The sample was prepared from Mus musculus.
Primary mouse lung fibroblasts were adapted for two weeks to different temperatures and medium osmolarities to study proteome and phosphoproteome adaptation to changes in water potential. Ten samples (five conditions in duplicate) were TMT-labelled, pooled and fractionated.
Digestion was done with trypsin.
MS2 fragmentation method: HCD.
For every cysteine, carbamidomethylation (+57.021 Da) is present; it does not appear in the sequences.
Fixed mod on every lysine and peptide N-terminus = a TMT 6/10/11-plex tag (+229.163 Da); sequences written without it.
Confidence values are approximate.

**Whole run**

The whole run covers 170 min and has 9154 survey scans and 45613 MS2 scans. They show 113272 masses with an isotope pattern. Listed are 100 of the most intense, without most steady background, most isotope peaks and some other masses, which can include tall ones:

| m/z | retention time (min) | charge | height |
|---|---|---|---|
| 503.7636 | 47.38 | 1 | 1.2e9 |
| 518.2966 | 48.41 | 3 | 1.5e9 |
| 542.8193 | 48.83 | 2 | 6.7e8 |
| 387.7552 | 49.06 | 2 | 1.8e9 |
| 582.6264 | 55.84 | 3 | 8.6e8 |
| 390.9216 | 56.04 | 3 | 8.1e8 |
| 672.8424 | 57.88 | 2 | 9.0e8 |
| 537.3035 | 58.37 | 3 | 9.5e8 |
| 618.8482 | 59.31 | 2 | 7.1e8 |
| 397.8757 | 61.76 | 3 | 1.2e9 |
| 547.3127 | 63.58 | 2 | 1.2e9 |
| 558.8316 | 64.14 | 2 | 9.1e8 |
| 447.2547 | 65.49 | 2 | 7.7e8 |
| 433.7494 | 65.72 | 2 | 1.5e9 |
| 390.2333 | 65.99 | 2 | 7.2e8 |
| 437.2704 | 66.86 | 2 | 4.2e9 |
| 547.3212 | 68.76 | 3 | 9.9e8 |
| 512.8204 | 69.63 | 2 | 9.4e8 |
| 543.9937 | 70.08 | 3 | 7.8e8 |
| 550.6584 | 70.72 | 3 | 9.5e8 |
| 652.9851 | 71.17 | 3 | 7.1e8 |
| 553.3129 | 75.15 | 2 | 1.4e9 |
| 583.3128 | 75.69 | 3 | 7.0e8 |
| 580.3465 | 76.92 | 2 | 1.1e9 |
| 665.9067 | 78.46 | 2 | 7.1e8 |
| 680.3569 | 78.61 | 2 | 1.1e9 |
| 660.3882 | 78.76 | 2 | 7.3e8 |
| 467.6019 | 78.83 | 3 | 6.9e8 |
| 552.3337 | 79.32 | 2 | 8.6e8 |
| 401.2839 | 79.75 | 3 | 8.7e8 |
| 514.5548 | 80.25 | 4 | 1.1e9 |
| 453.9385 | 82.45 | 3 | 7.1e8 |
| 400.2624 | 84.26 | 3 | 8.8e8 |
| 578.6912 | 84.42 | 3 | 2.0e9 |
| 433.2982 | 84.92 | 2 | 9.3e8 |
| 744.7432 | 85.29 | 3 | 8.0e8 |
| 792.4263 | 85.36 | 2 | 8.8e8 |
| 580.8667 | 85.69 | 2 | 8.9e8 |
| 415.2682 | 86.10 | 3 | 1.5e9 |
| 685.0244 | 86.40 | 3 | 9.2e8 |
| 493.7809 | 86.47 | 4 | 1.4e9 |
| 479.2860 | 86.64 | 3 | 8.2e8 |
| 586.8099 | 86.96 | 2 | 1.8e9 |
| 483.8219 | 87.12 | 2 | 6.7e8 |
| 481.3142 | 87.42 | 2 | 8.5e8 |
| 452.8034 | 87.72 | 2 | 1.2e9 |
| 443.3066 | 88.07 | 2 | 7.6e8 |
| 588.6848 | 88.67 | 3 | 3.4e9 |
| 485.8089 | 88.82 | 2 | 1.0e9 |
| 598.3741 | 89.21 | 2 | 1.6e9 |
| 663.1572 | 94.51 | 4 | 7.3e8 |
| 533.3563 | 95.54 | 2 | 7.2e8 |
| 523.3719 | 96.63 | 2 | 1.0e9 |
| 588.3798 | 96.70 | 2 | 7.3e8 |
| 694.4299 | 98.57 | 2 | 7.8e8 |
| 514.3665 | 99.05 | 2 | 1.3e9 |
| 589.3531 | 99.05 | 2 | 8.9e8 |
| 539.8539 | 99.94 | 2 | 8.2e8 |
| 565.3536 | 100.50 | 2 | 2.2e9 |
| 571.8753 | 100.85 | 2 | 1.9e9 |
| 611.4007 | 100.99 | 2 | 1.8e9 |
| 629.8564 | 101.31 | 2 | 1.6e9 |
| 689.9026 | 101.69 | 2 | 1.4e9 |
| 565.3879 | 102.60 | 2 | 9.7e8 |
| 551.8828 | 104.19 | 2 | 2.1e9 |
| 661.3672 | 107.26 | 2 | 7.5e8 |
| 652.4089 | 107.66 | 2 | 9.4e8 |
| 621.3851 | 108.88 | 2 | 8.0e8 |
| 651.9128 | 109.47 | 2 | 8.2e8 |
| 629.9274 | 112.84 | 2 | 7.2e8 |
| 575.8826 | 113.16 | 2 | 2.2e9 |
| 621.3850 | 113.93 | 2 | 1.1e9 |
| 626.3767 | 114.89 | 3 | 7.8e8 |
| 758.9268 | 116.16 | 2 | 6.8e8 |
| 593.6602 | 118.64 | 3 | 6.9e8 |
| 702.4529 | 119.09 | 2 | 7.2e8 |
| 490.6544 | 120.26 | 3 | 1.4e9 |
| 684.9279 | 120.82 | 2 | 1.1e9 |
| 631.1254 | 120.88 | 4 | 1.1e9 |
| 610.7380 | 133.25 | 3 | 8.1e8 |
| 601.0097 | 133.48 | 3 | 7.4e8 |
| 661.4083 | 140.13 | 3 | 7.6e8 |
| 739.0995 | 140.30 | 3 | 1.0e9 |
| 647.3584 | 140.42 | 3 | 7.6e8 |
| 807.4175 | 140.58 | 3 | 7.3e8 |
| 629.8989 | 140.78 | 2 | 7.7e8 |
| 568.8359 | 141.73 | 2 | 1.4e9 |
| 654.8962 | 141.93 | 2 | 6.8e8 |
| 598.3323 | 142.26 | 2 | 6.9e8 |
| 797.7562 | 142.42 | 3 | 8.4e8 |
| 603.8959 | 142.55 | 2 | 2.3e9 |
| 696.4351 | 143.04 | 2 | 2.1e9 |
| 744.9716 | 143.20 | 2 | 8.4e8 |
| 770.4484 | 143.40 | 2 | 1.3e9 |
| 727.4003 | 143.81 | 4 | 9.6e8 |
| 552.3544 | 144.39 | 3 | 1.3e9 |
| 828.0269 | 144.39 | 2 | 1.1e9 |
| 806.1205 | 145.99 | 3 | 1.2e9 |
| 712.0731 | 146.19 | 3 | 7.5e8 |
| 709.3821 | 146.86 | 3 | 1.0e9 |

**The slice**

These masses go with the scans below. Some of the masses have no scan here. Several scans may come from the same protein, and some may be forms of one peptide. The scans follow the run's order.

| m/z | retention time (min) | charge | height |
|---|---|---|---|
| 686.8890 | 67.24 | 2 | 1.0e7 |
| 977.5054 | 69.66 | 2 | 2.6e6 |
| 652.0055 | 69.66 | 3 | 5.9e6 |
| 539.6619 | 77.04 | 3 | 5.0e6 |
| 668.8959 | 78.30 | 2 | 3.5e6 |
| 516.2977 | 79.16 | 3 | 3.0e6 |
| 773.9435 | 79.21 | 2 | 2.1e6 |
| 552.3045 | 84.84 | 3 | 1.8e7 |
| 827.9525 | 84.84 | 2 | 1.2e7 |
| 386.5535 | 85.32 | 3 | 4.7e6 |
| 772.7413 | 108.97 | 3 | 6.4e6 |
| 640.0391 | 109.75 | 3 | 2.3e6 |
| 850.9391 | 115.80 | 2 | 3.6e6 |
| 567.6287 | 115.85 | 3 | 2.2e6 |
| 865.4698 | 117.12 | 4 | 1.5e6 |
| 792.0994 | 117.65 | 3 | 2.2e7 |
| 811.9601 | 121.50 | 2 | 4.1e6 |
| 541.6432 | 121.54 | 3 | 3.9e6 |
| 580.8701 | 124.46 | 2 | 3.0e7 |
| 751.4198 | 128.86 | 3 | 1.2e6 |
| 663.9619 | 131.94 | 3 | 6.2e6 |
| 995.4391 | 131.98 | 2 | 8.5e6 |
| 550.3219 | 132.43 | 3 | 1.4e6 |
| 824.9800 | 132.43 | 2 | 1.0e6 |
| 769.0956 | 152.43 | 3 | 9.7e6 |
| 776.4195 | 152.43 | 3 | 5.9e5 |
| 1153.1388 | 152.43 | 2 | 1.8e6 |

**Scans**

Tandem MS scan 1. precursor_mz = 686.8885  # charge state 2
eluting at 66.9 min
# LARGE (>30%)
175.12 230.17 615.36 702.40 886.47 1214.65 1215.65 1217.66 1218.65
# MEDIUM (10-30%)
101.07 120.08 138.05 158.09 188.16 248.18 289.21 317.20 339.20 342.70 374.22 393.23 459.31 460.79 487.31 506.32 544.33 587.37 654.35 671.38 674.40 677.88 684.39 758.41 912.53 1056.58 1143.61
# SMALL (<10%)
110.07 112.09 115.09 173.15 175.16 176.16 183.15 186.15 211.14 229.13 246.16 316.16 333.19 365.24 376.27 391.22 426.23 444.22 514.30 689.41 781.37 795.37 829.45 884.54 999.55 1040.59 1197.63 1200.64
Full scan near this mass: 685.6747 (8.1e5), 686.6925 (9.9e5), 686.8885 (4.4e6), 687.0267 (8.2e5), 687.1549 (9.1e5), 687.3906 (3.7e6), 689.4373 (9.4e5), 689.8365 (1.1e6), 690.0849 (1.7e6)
Likeliest peptide: SGLGASPLQSAR [99%]
Interpreted peaks:
  101.07 immonium Q
  112.09 immonium R-NH3
  158.09 y1-NH3+
  175.12 y1+
  183.15 int. PL-CO
  211.14 int. PL
  229.13 y2-NH3+
  230.17 cleaved tag
  246.16 y2+
  289.21 a1+
  316.16 y3-NH3+
  317.20 b1+
  333.19 y3+
  339.20 int. PLQ
  374.22 b2+
  426.23 int. SPLQ
  444.22 y4-NH3+
  459.31 a3+
  487.31 b3+
  544.33 b4+
  587.37 a5+
  615.36 b5+
  654.35 y6-NH3+
  671.38 y6+
  674.40 a6+
  677.88 prec-H2O++
  684.39 b6-H2O+
  702.40 b6+
  758.41 y7+
  829.45 y8+
  884.54 a8+
  886.47 y9+
  912.53 b8+
  999.55 y10+
  1040.59 b9+
  1056.58 y11+

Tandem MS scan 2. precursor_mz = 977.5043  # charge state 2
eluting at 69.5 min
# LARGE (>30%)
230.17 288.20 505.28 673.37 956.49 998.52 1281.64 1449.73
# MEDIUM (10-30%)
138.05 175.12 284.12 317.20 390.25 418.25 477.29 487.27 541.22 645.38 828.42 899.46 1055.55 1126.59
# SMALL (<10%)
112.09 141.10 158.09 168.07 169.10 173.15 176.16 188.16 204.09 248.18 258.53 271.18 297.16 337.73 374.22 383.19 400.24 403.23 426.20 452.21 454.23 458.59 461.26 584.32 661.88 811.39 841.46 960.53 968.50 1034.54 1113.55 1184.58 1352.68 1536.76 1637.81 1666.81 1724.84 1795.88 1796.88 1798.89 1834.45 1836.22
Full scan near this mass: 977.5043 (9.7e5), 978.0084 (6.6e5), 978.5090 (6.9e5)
Likeliest peptide: STSPAPADVAPAQEDLR [99%]
Interpreted peaks:
  112.09 immonium R-NH3
  141.10 int. PA-CO
  158.09 y1-NH3+
  169.10 int. PA
  175.12 y1+
  230.17 cleaved tag
  271.18 y2-NH3+
  284.12 int. PAD
  288.20 y2+
  297.16 int. PAQ
  317.20 b1+
  383.19 int. PADV
  390.25 a2+
  400.24 b2-H2O+
  403.23 y3+
  418.25 b2+
  426.20 int. PAQE
  452.21 int. PAPAD
  454.23 int. PADVA
  477.29 a3+
  487.27 b3-H2O+
  505.28 b3+
  541.22 int. PAQED
  584.32 b4-H2O+
  645.38 a5+
  673.37 b5+
  811.39 y7-NH3+
  828.42 y7+
  841.46 b7+
  899.46 y8+
  956.49 b8+
  968.50 prec-H2O++
  998.52 y9+
  1055.55 b9+
  1113.55 y10+
  1126.59 b10+
  1184.58 y11+
  1281.64 y12+
  1352.68 y13+
  1449.73 y14+
  1536.76 y15+
  1637.81 y16+
  1666.81 b15+

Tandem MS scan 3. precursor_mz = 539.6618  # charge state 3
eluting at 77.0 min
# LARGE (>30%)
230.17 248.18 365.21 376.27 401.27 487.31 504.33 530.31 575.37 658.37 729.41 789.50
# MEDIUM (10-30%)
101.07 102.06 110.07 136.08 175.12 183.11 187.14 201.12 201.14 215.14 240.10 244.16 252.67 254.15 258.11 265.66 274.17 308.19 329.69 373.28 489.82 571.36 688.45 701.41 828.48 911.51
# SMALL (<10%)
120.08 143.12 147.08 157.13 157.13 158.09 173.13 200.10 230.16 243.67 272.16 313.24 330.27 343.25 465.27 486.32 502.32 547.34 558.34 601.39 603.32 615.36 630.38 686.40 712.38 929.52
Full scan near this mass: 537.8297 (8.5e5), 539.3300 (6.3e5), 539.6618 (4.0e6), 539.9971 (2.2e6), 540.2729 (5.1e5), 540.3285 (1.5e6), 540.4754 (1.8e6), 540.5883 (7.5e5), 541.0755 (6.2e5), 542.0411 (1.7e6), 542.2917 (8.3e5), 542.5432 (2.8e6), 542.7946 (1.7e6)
Likeliest peptide: RAELETALQK [75%]; RAELETLAQK [10%]
Interpreted peaks, taking the likeliest candidate:
  101.07 immonium Q
  102.06 immonium E
  230.17 cleaved tag
  244.16 y2-NH3++
  252.67 y2++
  376.27 y1+
  465.27 b6++
  486.32 y2-H2O+
  487.31 y2-NH3+
  504.33 y2+
  688.45 y4+
  789.50 y5+
  828.48 b5+
  911.51 b6-H2O+
  929.52 b6+

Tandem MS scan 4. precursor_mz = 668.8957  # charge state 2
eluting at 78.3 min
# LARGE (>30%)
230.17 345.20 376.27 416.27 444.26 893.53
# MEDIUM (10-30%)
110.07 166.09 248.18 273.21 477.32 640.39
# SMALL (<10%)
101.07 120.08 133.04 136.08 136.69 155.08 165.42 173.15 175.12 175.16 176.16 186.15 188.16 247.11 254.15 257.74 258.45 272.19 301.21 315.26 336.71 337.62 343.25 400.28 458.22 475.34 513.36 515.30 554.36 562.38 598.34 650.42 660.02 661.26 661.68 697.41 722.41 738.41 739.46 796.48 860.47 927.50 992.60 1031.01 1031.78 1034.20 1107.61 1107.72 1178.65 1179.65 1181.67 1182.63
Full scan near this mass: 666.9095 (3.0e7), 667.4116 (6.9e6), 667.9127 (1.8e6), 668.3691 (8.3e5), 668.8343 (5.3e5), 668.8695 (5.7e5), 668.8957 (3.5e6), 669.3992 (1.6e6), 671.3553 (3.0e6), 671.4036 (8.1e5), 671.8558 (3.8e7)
Likeliest peptide: DVPGVYTK [99%]
Interpreted peaks:
  136.08 immonium Y
  155.08 int. PG
  230.17 cleaved tag
  254.15 int. VPG
  345.20 b1+
  376.27 y1+
  416.27 a2+
  444.26 b2+
  477.32 y2+
  598.34 b4+
  640.39 y3+
  697.41 b5+
  739.46 y4+
  796.48 y5+
  860.47 b6+
  893.53 y6+
  992.60 y7+

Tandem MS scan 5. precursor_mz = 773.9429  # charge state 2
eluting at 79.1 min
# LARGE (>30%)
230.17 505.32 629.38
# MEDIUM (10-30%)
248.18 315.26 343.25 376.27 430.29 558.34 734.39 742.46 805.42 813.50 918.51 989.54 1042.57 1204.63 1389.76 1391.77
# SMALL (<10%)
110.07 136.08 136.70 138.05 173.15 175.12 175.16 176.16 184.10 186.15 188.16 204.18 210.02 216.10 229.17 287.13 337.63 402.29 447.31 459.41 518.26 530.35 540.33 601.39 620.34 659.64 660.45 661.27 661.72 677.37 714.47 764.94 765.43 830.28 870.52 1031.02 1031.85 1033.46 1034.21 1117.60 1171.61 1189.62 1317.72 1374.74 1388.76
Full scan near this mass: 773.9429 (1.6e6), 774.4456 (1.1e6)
Likeliest peptide: LSQAIAGGDEK [99%]
Interpreted peaks:
  216.10 int. SQ
  230.17 cleaved tag
  287.13 int. SQA
  315.26 a1+
  343.25 b1+
  376.27 y1+
  402.29 a2+
  430.29 b2+
  505.32 y2+
  530.35 a3+
  540.33 b3-H2O+
  558.34 b3+
  601.39 a4+
  620.34 y3+
  629.38 b4+
  677.37 y4+
  714.47 a5+
  734.39 y5+
  742.46 b5+
  764.94 prec-H2O++
  765.43 prec-NH3++
  805.42 y6+
  813.50 b6+
  870.52 b7+
  918.51 y7+
  989.54 y8+
  1042.57 b9+
  1117.60 y9+
  1171.61 b10+
  1204.63 y10+

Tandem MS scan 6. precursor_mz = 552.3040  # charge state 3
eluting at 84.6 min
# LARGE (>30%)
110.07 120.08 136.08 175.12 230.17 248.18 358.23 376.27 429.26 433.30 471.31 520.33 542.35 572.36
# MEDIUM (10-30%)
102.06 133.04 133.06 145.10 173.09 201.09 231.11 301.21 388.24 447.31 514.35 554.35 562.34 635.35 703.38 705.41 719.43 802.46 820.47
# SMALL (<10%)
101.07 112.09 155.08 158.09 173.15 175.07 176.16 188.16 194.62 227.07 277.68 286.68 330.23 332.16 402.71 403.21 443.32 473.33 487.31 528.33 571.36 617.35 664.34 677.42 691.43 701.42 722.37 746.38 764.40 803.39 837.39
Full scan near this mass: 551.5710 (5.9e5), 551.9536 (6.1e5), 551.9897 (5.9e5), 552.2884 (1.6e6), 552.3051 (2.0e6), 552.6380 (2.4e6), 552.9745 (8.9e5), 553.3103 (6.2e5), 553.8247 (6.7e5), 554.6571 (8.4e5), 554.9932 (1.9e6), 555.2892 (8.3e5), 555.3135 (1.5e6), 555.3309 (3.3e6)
Likeliest peptide: QLTFTAEDSGK [99%]
Interpreted peaks:
  101.07 immonium Q
  102.06 immonium E
  120.08 immonium F
  230.17 cleaved tag
  330.23 a1+
  358.23 b1+
  376.27 y1+
  433.30 y2+
  443.32 a2+
  471.31 b2+
  520.33 y3+
  554.35 b3-H2O+
  572.36 b3+
  617.35 y4-H2O+
  635.35 y4+
  691.43 a4+
  701.42 b4-H2O+
  719.43 b4+
  746.38 y5-H2O+
  764.40 y5+
  802.46 b5-H2O+
  820.47 b5+

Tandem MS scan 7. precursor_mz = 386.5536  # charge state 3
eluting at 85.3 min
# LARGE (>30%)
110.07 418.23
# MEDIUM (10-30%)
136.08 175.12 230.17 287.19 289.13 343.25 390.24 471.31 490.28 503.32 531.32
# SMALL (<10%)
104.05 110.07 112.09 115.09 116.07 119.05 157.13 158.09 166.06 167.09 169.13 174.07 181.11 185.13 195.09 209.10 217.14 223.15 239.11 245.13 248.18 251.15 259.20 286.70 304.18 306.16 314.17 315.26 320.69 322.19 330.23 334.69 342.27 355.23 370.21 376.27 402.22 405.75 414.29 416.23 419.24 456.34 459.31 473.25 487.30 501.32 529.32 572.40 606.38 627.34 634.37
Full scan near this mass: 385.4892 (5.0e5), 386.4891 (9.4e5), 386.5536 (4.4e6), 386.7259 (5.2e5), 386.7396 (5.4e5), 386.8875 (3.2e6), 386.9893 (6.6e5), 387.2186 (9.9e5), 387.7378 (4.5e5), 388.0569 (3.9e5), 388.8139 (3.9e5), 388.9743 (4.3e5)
Likeliest peptide: GMLHALMR [99%]
Interpreted peaks:
  104.05 immonium M
  110.07 immonium H
  112.09 immonium R-NH3
  157.13 int. AL-CO
  158.09 y1-NH3+
  175.12 y1+
  181.11 int. HA-CO
  185.13 int. AL
  209.10 int. HA
  217.14 int. ML-CO
  223.15 int. LH-CO
  230.17 cleaved tag
  245.13 int. ML
  251.15 int. LH
  259.20 a1+
  287.19 b1+
  289.13 y2-NH3+
  306.16 y2+
  314.17 y5++
  322.19 int. LHA
  334.69 b4++
  370.21 b5++
  390.24 a2+
  402.22 y3-NH3+
  418.23 b2+
  419.24 y3+
  473.25 y4-NH3+
  490.28 y4+
  503.32 a3+
  531.32 b3+
  627.34 y5+

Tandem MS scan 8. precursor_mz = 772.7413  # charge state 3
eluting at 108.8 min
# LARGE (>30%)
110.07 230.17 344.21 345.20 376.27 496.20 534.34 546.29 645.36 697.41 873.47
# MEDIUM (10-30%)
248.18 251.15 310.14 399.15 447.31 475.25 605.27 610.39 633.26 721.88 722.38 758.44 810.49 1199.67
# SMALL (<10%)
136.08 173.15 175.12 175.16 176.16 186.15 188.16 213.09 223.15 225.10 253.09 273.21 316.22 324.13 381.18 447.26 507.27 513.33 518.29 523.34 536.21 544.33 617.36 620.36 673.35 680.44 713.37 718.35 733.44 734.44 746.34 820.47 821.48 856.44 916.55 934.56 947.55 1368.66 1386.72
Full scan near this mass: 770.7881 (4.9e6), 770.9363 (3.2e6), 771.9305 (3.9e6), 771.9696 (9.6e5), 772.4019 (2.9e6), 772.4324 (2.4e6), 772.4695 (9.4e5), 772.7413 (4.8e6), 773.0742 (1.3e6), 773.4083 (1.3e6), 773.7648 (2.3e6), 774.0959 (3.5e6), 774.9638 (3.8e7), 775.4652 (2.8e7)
Likeliest peptide: NMAVLDPPDADHLYSAK isolated at M+1 [99%]
Interpreted peaks:
  110.07 immonium H
  136.08 immonium Y
  213.09 int. DP
  223.15 int. HL-CO
  225.10 int. DH-CO
  230.17 cleaved tag
  251.15 int. HL
  253.09 int. DH
  310.14 int. DPP
  316.22 a1+
  324.13 int. ADH
  344.21 b1+
  376.27 y1+
  381.18 int. PPDA
  399.15 int. PDAD
  447.26 a2+
  447.31 y2+
  475.25 b2+
  496.20 int. PPDAD
  518.29 a3+
  534.34 y3+
  536.21 int. PDADH
  546.29 b3+
  617.36 a4+
  633.26 int. PPDADH
  645.36 b4+
  673.35 y10++
  697.41 y4+
  721.88 y11++
  722.38 y11++ iso1
  758.44 b5+
  810.49 y5+
  856.44 b6-NH3+
  873.47 b6+
  947.55 y6+
  1368.66 b11+

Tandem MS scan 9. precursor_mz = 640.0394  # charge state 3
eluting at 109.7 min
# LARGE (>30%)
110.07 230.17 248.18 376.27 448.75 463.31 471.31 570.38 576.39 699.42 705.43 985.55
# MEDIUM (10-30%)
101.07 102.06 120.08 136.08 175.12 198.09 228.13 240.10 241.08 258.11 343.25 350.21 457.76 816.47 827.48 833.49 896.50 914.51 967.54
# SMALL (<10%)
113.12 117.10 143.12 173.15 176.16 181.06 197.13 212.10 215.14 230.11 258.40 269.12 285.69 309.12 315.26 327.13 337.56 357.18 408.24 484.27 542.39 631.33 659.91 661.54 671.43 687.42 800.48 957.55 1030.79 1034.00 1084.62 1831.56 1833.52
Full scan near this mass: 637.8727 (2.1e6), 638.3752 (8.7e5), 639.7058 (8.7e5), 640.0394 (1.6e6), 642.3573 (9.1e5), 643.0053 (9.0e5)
Likeliest peptide: LQVEQSAVQELSK isolated at M+1 [99%]
Interpreted peaks:
  101.07 immonium Q
  102.06 immonium E
  228.13 int. QV
  230.11 int. EQ-CO
  230.17 cleaved tag
  240.10 int. EQ-H2O
  258.11 int. EQ
  315.26 a1+
  343.25 b1+
  357.18 int. QVE
  376.27 y1+
  408.24 y5-H2O++
  463.31 y2+
  471.31 b2+
  542.39 a3+
  570.38 b3+
  576.39 y3+
  671.43 a4+
  687.42 y4-H2O+
  699.42 b4+
  705.43 y4+
  816.47 y5-NH3+
  827.48 b5+
  833.49 y5+
  896.50 b6-H2O+
  914.51 b6+
  957.55 a7+
  967.54 b7-H2O+
  985.55 b7+
  1084.62 b8+

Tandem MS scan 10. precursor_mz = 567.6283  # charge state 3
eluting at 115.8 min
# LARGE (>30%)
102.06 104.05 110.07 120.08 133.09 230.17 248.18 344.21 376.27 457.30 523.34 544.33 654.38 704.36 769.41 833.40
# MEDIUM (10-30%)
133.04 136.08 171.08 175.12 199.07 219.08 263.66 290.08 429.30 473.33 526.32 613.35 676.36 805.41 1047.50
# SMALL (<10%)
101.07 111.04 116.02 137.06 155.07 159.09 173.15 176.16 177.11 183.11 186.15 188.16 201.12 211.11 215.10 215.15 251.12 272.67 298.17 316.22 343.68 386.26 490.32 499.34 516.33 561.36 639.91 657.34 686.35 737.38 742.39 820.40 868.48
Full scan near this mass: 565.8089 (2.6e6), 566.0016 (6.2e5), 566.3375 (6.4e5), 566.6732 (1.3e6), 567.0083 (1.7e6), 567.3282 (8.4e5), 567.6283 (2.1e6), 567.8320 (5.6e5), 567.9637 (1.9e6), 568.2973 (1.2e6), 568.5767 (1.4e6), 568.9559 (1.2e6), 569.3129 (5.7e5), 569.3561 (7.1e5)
Likeliest peptide: NISCEVDMFK [99%]
Interpreted peaks:
  102.06 immonium E
  104.05 immonium M
  120.08 immonium F
  133.04 immonium C(cam)
  183.11 int. IS-H2O
  201.12 int. IS
  215.10 int. VD
  230.17 cleaved tag
  290.08 int. CE
  316.22 a1+
  344.21 b1+
  376.27 y1+
  429.30 a2+
  457.30 b2+
  516.33 a3+
  523.34 y2+
  526.32 b3-H2O+
  544.33 b3+
  654.38 y3+
  676.36 a4+
  686.35 b4-H2O+
  704.36 b4+
  769.41 y4+
  805.41 a5+
  833.40 b5+
  868.48 y5+
  1047.50 b7+

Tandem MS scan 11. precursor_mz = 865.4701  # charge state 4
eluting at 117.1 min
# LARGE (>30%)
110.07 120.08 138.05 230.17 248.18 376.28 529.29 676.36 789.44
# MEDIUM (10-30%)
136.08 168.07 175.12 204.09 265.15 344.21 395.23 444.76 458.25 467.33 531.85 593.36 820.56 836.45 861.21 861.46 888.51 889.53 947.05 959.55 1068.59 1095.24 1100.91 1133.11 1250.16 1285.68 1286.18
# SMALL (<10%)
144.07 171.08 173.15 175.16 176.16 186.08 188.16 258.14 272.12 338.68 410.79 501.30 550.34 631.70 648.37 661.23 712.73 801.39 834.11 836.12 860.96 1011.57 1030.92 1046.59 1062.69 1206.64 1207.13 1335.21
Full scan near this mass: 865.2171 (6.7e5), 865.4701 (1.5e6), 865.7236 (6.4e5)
Likeliest peptide: NNAFIVASFENEDENKDEISKK isolated at M+1 [90%]
Interpreted peaks:
  120.08 immonium F
  230.17 cleaved tag
  258.14 int. VAS
  344.21 b1+
  376.28 y1+
  410.79 y3++
  458.25 b2+
  467.33 y4++
  501.30 a3+
  529.29 b3+
  531.85 y5++
  550.34 y8+++
  593.36 y9+++
  631.70 y10+++
  648.37 a4+
  676.36 b4+
  712.73 y12+++
  789.44 b5+
  820.56 y3+
  860.96 prec-NH3++++
  861.21 prec-NH3++++ iso1
  861.46 prec-NH3++++ iso2
  888.51 b6+
  889.53 y9++
  947.05 y10++
  959.55 b7+
  1011.57 y11++
  1046.59 b8+
  1062.69 y5+
  1068.59 y12++
  1133.11 y13++
  1206.64 y14++
  1250.16 y15++
  1285.68 y16++
  1286.18 y16++ iso1
  1335.21 y17++

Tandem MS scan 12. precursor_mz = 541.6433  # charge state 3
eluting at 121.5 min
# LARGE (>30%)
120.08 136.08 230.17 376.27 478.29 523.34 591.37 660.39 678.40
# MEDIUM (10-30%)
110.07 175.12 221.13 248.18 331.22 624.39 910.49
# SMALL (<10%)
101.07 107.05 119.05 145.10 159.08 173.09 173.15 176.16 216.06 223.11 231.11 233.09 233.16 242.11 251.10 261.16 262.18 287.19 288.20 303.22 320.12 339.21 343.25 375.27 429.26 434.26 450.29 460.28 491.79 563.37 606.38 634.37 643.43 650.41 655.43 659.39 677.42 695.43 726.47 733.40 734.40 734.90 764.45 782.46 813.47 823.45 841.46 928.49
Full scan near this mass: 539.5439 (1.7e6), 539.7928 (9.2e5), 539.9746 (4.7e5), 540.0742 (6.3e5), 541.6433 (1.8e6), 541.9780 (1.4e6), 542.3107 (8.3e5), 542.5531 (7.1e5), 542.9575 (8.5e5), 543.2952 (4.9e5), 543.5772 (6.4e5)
Likeliest peptide: TFISYSATFK [99%]
Interpreted peaks:
  120.08 immonium F
  136.08 immonium Y
  145.10 int. AT-CO
  159.08 int. SA
  173.09 int. AT
  223.11 int. SY-CO
  230.17 cleaved tag
  233.09 int. SY-H2O
  233.16 int. FI-CO
  251.10 int. SY
  261.16 int. FI
  262.18 y2++
  303.22 a1+
  331.22 b1+
  339.21 y4-H2O++
  376.27 y1+
  450.29 a2+
  460.28 b2-H2O+
  478.29 b2+
  523.34 y2+
  563.37 a3+
  591.37 b3+
  606.38 y3-H2O+
  624.39 y3+
  650.41 a4+
  660.39 b4-H2O+
  677.42 y4-H2O+
  678.40 b4+
  695.43 y4+
  764.45 y5-H2O+
  782.46 y5+
  813.47 a5+
  823.45 b5-H2O+
  841.46 b5+
  910.49 b6-H2O+
  928.49 b6+

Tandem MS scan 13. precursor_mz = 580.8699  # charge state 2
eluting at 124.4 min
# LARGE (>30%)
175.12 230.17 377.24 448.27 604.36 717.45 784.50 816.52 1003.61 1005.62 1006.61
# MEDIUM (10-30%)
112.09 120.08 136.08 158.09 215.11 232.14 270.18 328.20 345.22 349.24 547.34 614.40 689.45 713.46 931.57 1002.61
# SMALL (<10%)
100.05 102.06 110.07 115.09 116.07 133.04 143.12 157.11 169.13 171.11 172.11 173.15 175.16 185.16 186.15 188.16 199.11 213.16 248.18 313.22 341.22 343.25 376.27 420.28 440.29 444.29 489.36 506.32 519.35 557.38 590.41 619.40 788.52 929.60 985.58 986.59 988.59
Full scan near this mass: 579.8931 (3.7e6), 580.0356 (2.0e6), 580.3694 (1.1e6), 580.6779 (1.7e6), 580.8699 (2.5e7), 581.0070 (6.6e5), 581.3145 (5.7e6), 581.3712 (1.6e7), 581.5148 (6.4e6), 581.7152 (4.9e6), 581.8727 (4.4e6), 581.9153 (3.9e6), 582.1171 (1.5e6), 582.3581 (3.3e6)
Likeliest peptide: FAVGIVIGR [99%]
Interpreted peaks:
  112.09 immonium R-NH3
  120.08 immonium F
  143.12 int. AV-CO
  157.11 y1-H2O+
  158.09 y1-NH3+
  171.11 int. AV
  175.12 y1+
  185.16 int. IV-CO
  213.16 int. IV
  215.11 y2-NH3+
  230.17 cleaved tag
  232.14 y2+
  270.18 int. VGI
  328.20 y3-NH3+
  341.22 int. AVGI
  345.22 y3+
  349.24 a1+
  377.24 b1+
  420.28 a2+
  444.29 y4+
  448.27 b2+
  519.35 a3+
  547.34 b3+
  557.38 y5+
  604.36 b4+
  614.40 y6+
  689.45 a5+
  713.46 y7+
  717.45 b5+
  784.50 y8+
  788.52 a6+
  816.52 b6+
  929.60 b7+

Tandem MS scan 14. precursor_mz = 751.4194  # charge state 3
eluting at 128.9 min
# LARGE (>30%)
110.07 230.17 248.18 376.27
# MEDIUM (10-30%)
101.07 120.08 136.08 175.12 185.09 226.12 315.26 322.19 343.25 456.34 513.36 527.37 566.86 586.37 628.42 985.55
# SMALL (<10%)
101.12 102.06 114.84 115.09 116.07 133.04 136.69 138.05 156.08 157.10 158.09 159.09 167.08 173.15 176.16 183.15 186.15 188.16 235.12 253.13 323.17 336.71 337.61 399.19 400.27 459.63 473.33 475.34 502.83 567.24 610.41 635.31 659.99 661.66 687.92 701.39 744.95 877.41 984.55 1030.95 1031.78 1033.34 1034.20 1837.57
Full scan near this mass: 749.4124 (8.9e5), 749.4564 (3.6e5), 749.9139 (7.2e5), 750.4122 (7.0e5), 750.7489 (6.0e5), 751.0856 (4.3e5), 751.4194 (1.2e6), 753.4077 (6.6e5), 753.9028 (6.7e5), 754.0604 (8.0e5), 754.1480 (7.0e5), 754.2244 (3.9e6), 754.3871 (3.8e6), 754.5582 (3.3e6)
Likeliest peptide: no peptide assigned

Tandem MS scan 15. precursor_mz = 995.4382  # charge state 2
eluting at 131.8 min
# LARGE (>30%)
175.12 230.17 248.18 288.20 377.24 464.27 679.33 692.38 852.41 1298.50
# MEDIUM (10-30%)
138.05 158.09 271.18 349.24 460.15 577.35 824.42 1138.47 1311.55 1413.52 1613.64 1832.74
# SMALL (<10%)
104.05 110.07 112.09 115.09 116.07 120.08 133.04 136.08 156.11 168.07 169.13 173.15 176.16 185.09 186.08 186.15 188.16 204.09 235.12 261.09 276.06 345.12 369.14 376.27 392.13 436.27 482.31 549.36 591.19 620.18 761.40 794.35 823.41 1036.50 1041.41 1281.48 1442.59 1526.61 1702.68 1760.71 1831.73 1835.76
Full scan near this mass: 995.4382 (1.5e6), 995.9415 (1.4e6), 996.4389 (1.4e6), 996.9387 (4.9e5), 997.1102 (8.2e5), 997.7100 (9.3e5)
Likeliest peptide: FSLDCPSCDMMELR [99%]
Interpreted peaks:
  104.05 immonium M
  112.09 immonium R-NH3
  120.08 immonium F
  133.04 immonium C(cam)
  158.09 y1-NH3+
  175.12 y1+
  185.09 int. PS
  230.17 cleaved tag
  261.09 int. ME
  271.18 y2-NH3+
  276.06 int. DC
  288.20 y2+
  345.12 int. CPS
  349.24 a1+
  377.24 b1+
  392.13 int. MME
  436.27 a2+
  460.15 int. DCPS
  464.27 b2+
  549.36 a3+
  577.35 b3+
  591.19 int. PSCDM
  679.33 y5+
  692.38 b4+
  794.35 y6+
  824.42 a5+
  852.41 b5+
  1036.50 b7+
  1041.41 y8+
  1138.47 y9+
  1281.48 y10-NH3+
  1298.50 y10+
  1311.55 b9+
  1413.52 y11+
  1442.59 b10+
  1526.61 y12+
  1613.64 y13+
  1702.68 b12+

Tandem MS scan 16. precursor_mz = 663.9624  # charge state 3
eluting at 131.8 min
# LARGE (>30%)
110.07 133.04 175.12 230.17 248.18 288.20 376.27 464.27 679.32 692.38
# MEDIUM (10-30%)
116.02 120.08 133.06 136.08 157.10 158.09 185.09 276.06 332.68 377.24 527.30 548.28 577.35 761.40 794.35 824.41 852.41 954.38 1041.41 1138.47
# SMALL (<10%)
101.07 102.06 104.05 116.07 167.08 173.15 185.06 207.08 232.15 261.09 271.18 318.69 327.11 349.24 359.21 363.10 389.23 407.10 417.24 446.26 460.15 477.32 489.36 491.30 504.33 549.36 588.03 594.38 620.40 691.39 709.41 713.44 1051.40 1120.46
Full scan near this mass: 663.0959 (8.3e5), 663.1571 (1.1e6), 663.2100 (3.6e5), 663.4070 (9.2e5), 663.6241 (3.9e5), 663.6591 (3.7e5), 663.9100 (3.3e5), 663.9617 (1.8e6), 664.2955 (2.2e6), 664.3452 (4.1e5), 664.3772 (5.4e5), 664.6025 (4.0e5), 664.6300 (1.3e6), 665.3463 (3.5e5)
Same neutral mass as scan 15, at another charge and at about the same time. Shared peaks include scan 15's b4+, b5+, y1+, y2+, y5+, y6+, y8+ and y9+.
Likeliest peptide: FSLDCPSCDMMELR [99%]
Interpreted peaks:
  102.06 immonium E
  104.05 immonium M
  120.08 immonium F
  133.04 immonium C(cam)
  157.10 int. PS-CO
  158.09 y1-NH3+
  167.08 int. PS-H2O
  175.12 y1+
  185.09 int. PS
  230.17 cleaved tag
  261.09 int. ME
  271.18 y2-NH3+
  276.06 int. DC
  288.20 y2+
  349.24 a1+
  363.10 int. SCD
  377.24 b1+
  407.10 int. CDM
  417.24 y3+
  446.26 b2-H2O+
  460.15 int. DCPS
  464.27 b2+
  548.28 y4+
  549.36 a3+
  577.35 b3+
  679.32 y5+
  692.38 b4+
  794.35 y6+
  824.41 a5+
  852.41 b5+
  954.38 y7+
  1041.41 y8+
  1120.46 y9-H2O+
  1138.47 y9+

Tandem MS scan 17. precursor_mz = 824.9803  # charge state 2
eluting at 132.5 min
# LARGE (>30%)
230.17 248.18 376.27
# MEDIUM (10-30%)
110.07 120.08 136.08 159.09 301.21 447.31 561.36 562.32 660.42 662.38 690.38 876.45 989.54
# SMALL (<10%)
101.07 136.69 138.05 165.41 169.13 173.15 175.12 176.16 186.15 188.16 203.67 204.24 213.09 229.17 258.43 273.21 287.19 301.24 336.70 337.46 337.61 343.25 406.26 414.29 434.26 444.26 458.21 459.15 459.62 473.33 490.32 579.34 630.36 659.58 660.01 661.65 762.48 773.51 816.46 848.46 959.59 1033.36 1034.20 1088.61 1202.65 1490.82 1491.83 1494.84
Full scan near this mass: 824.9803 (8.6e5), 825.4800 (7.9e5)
Likeliest peptide: GFQQWLVNAK [99%]
Interpreted peaks:
  101.07 immonium Q
  120.08 immonium F
  159.09 immonium W
  230.17 cleaved tag
  287.19 b1+
  376.27 y1+
  406.26 a2+
  434.26 b2+
  447.31 y2+
  561.36 y3+
  562.32 b3+
  660.42 y4+
  662.38 a4+
  690.38 b4+
  773.51 y5+
  816.46 prec-NH3++
  848.46 a5+
  876.45 b5+
  959.59 y6+
  989.54 b6+
  1088.61 b7+
  1202.65 b8+

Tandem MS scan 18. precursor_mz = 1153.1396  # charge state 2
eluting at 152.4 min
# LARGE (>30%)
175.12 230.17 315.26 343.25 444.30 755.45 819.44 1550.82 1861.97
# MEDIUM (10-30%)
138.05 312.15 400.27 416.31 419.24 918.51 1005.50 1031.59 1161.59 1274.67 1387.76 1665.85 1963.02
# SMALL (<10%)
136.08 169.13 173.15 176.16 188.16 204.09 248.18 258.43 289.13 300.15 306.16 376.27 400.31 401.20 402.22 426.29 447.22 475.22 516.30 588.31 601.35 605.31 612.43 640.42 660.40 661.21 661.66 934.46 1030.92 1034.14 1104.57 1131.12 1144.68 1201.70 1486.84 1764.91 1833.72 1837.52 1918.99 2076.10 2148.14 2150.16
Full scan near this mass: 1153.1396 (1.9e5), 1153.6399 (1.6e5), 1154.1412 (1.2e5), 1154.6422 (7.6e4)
Likeliest peptide: LTPVDYLLGVADLTGELMR [99%]
Interpreted peaks:
  136.08 immonium Y
  175.12 y1+
  230.17 cleaved tag
  289.13 y2-NH3+
  300.15 int. ADL
  306.16 y2+
  312.15 int. PVD
  315.26 a1+
  343.25 b1+
  401.20 int. ADLT
  402.22 y3-NH3+
  416.31 a2+
  419.24 y3+
  426.29 b2-H2O+
  444.30 b2+
  475.22 int. PVDY
  588.31 int. PVDYL
  605.31 y5+
  612.43 a4+
  640.42 b4+
  755.45 b5+
  819.44 y7+
  918.51 b6+
  934.46 y8+
  1005.50 y9+
  1031.59 b7+
  1104.57 y10+
  1144.68 b8+
  1161.59 y11+
  1201.70 b9+
  1274.67 y12+
  1387.76 y13+
  1486.84 b12+
  1550.82 y14+
  1665.85 y15+
  1764.91 y16+
  1861.97 y17+
  1963.02 y18+

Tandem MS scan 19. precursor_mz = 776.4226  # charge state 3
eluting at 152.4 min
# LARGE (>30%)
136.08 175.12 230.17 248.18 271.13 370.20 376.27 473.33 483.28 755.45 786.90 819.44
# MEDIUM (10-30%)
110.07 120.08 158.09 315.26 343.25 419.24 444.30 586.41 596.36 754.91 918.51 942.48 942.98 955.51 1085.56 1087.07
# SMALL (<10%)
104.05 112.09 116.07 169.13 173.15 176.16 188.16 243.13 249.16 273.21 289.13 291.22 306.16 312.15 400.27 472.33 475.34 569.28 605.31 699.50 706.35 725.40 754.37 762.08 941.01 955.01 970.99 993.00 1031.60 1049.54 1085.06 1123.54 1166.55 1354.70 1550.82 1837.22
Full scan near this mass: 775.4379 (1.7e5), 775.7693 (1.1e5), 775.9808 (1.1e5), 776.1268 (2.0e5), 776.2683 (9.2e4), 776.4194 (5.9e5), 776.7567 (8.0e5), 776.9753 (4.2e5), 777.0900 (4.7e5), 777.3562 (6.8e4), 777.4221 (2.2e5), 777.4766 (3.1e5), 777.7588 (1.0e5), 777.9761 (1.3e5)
Relative to scan 18, the neutral mass is about 21.98 Da heavier. Recurring here: that scan's b5+, b6+, b7+, y1+, y2+, y3+, y5+ and y7+.
Likeliest peptide: LTPVDYLLGVADLTGELMR, carrying a sodium ion in place of a proton (+21.982 Da) at an undetermined site [90%]
Interpreted peaks:
  104.05 immonium M
  112.09 immonium R-NH3
  136.08 immonium Y
  158.09 y1-NH3+
  175.12 y1+
  230.17 cleaved tag
  289.13 y2-NH3+
  306.16 y2+
  312.15 int. PVD
  315.26 a1+
  343.25 b1+
  419.24 y3+
  444.30 b2+
  605.31 y5+
  706.35 y6+
  755.45 b5+
  786.90 y14++
  819.44 y7+
  918.51 b6+
  942.48 y17++
  942.98 y17++ iso1
  993.00 y18++
  1031.60 b7+
  1166.55 y11-NH3+

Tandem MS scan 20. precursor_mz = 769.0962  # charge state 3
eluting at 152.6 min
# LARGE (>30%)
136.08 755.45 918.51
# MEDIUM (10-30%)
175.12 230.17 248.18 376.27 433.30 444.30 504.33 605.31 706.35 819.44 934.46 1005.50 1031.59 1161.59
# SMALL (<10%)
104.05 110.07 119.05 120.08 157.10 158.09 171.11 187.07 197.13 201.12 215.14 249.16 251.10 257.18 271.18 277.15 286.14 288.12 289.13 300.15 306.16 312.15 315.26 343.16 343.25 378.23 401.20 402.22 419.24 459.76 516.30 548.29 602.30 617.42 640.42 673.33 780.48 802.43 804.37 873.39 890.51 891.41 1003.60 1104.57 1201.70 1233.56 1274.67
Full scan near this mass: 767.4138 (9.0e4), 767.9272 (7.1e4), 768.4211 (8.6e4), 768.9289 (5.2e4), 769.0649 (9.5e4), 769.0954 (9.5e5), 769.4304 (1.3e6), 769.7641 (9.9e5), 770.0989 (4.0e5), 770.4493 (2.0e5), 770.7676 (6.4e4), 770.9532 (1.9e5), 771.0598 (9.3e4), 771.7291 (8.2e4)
Same neutral mass as scan 18, in a different charge state and at about the same time. Recurring here: that scan's y3+, y5+, y7+, y8+, y9+, y10+, y11+ and y12+.
Likeliest peptide: LTPVDYLLGVADLTGELMR [99%]
Interpreted peaks:
  104.05 immonium M
  136.08 immonium Y
  157.10 int. GV
  158.09 y1-NH3+
  171.11 int. LG
  175.12 y1+
  187.07 int. AD
  197.13 int. PV
  215.14 int. LT
  230.17 cleaved tag
  249.16 int. YL-CO
  277.15 int. YL
  286.14 int. VAD
  288.12 int. TGE
  289.13 y2-NH3+
  300.15 int. ADL
  306.16 y2+
  312.15 int. PVD
  315.26 a1+
  343.16 int. GVAD
  343.25 b1+
  401.20 int. ADLT
  402.22 y3-NH3+
  419.24 y3+
  444.30 b2+
  548.29 y4+
  605.31 y5+
  640.42 b4+
  706.35 y6+
  755.45 b5+
  819.44 y7+
  890.51 a6+
  918.51 b6+
  934.46 y8+
  1003.60 a7+
  1005.50 y9+
  1031.59 b7+
  1104.57 y10+
  1161.59 y11+
  1201.70 b9+
  1274.67 y12+

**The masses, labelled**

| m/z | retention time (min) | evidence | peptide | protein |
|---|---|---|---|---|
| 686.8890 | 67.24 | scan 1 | SGLGASPLQSAR | Ampd2 |
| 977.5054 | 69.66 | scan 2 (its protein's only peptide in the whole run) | STSPAPADVAPAQEDLR | G3bp1 (rests on one peptide) |
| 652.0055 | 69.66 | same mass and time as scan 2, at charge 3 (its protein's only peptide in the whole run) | STSPAPADVAPAQEDLR | G3bp1 (rests on one peptide) |
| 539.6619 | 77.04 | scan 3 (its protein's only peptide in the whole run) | RAELETALQK (uncertain) | Krt4 (or a close relative), a contaminant, if the peptide is right (rests on one peptide) |
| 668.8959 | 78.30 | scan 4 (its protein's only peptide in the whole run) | DVPGVYTK | Plat (rests on one peptide) |
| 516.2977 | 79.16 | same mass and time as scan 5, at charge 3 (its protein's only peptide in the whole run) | LSQAIAGGDEK | Sharpin (rests on one peptide) |
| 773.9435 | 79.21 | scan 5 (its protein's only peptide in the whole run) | LSQAIAGGDEK | Sharpin (rests on one peptide) |
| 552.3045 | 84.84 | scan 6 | QLTFTAEDSGK | Tsnax |
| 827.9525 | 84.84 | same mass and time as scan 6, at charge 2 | QLTFTAEDSGK | Tsnax |
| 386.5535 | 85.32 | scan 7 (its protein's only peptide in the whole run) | GMLHALMR | Slc25a30 (rests on one peptide) |
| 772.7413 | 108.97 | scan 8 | NMAVLDPPDADHLYSAK isolated at M+1 | Ccar1 |
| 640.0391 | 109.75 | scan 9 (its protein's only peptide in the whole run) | LQVEQSAVQELSK isolated at M+1 | Syne1 (rests on one peptide) |
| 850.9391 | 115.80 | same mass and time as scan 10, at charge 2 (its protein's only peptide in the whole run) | NISCEVDMFK | Pnpt1 (rests on one peptide) |
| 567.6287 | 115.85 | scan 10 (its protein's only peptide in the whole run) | NISCEVDMFK | Pnpt1 (rests on one peptide) |
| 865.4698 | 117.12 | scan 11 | NNAFIVASFENEDENKDEISKK isolated at M+1 | - |
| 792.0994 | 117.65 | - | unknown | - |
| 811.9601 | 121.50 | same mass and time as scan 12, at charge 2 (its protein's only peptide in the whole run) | TFISYSATFK | Aifm2 (rests on one peptide) |
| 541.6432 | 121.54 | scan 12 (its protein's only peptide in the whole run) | TFISYSATFK | Aifm2 (rests on one peptide) |
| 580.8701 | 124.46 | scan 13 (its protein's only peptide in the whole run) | FAVGIVIGR | Fubp1 (rests on one peptide) |
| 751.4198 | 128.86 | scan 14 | unknown | - |
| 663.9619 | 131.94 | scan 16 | FSLDCPSCDMMELR | Ccar1 |
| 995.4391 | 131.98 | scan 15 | FSLDCPSCDMMELR | Ccar1 |
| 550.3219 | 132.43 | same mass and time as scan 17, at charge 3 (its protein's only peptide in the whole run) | GFQQWLVNAK | Syne1 (rests on one peptide) |
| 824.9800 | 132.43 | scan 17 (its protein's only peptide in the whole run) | GFQQWLVNAK | Syne1 (rests on one peptide) |
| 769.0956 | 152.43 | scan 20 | LTPVDYLLGVADLTGELMR | Tsnax |
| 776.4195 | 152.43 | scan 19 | LTPVDYLLGVADLTGELMR + a sodium ion in place of a proton (+21.982 Da) (site open) | Tsnax |
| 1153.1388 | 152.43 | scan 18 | LTPVDYLLGVADLTGELMR | Tsnax |

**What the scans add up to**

- Scans 6, 18, 19 and 20: 2 peptides of Translin-associated protein X (Tsnax, Q9QZE7). These scans cover residues 151-161 and 182-200 of its 290 residues.
- Scans 8, 15 and 16: 2 peptides of Cell division cycle and apoptosis regulator protein 1 (Ccar1, Q8CH18). These scans cover residues 366-379 and 429-445 of its 1146 residues.
- Scans 9 and 17: 2 peptides of Nesprin-1 (Syne1, Q6ZWR6). These scans cover residues 3073-3082 and 6553-6565 of its 8799 residues.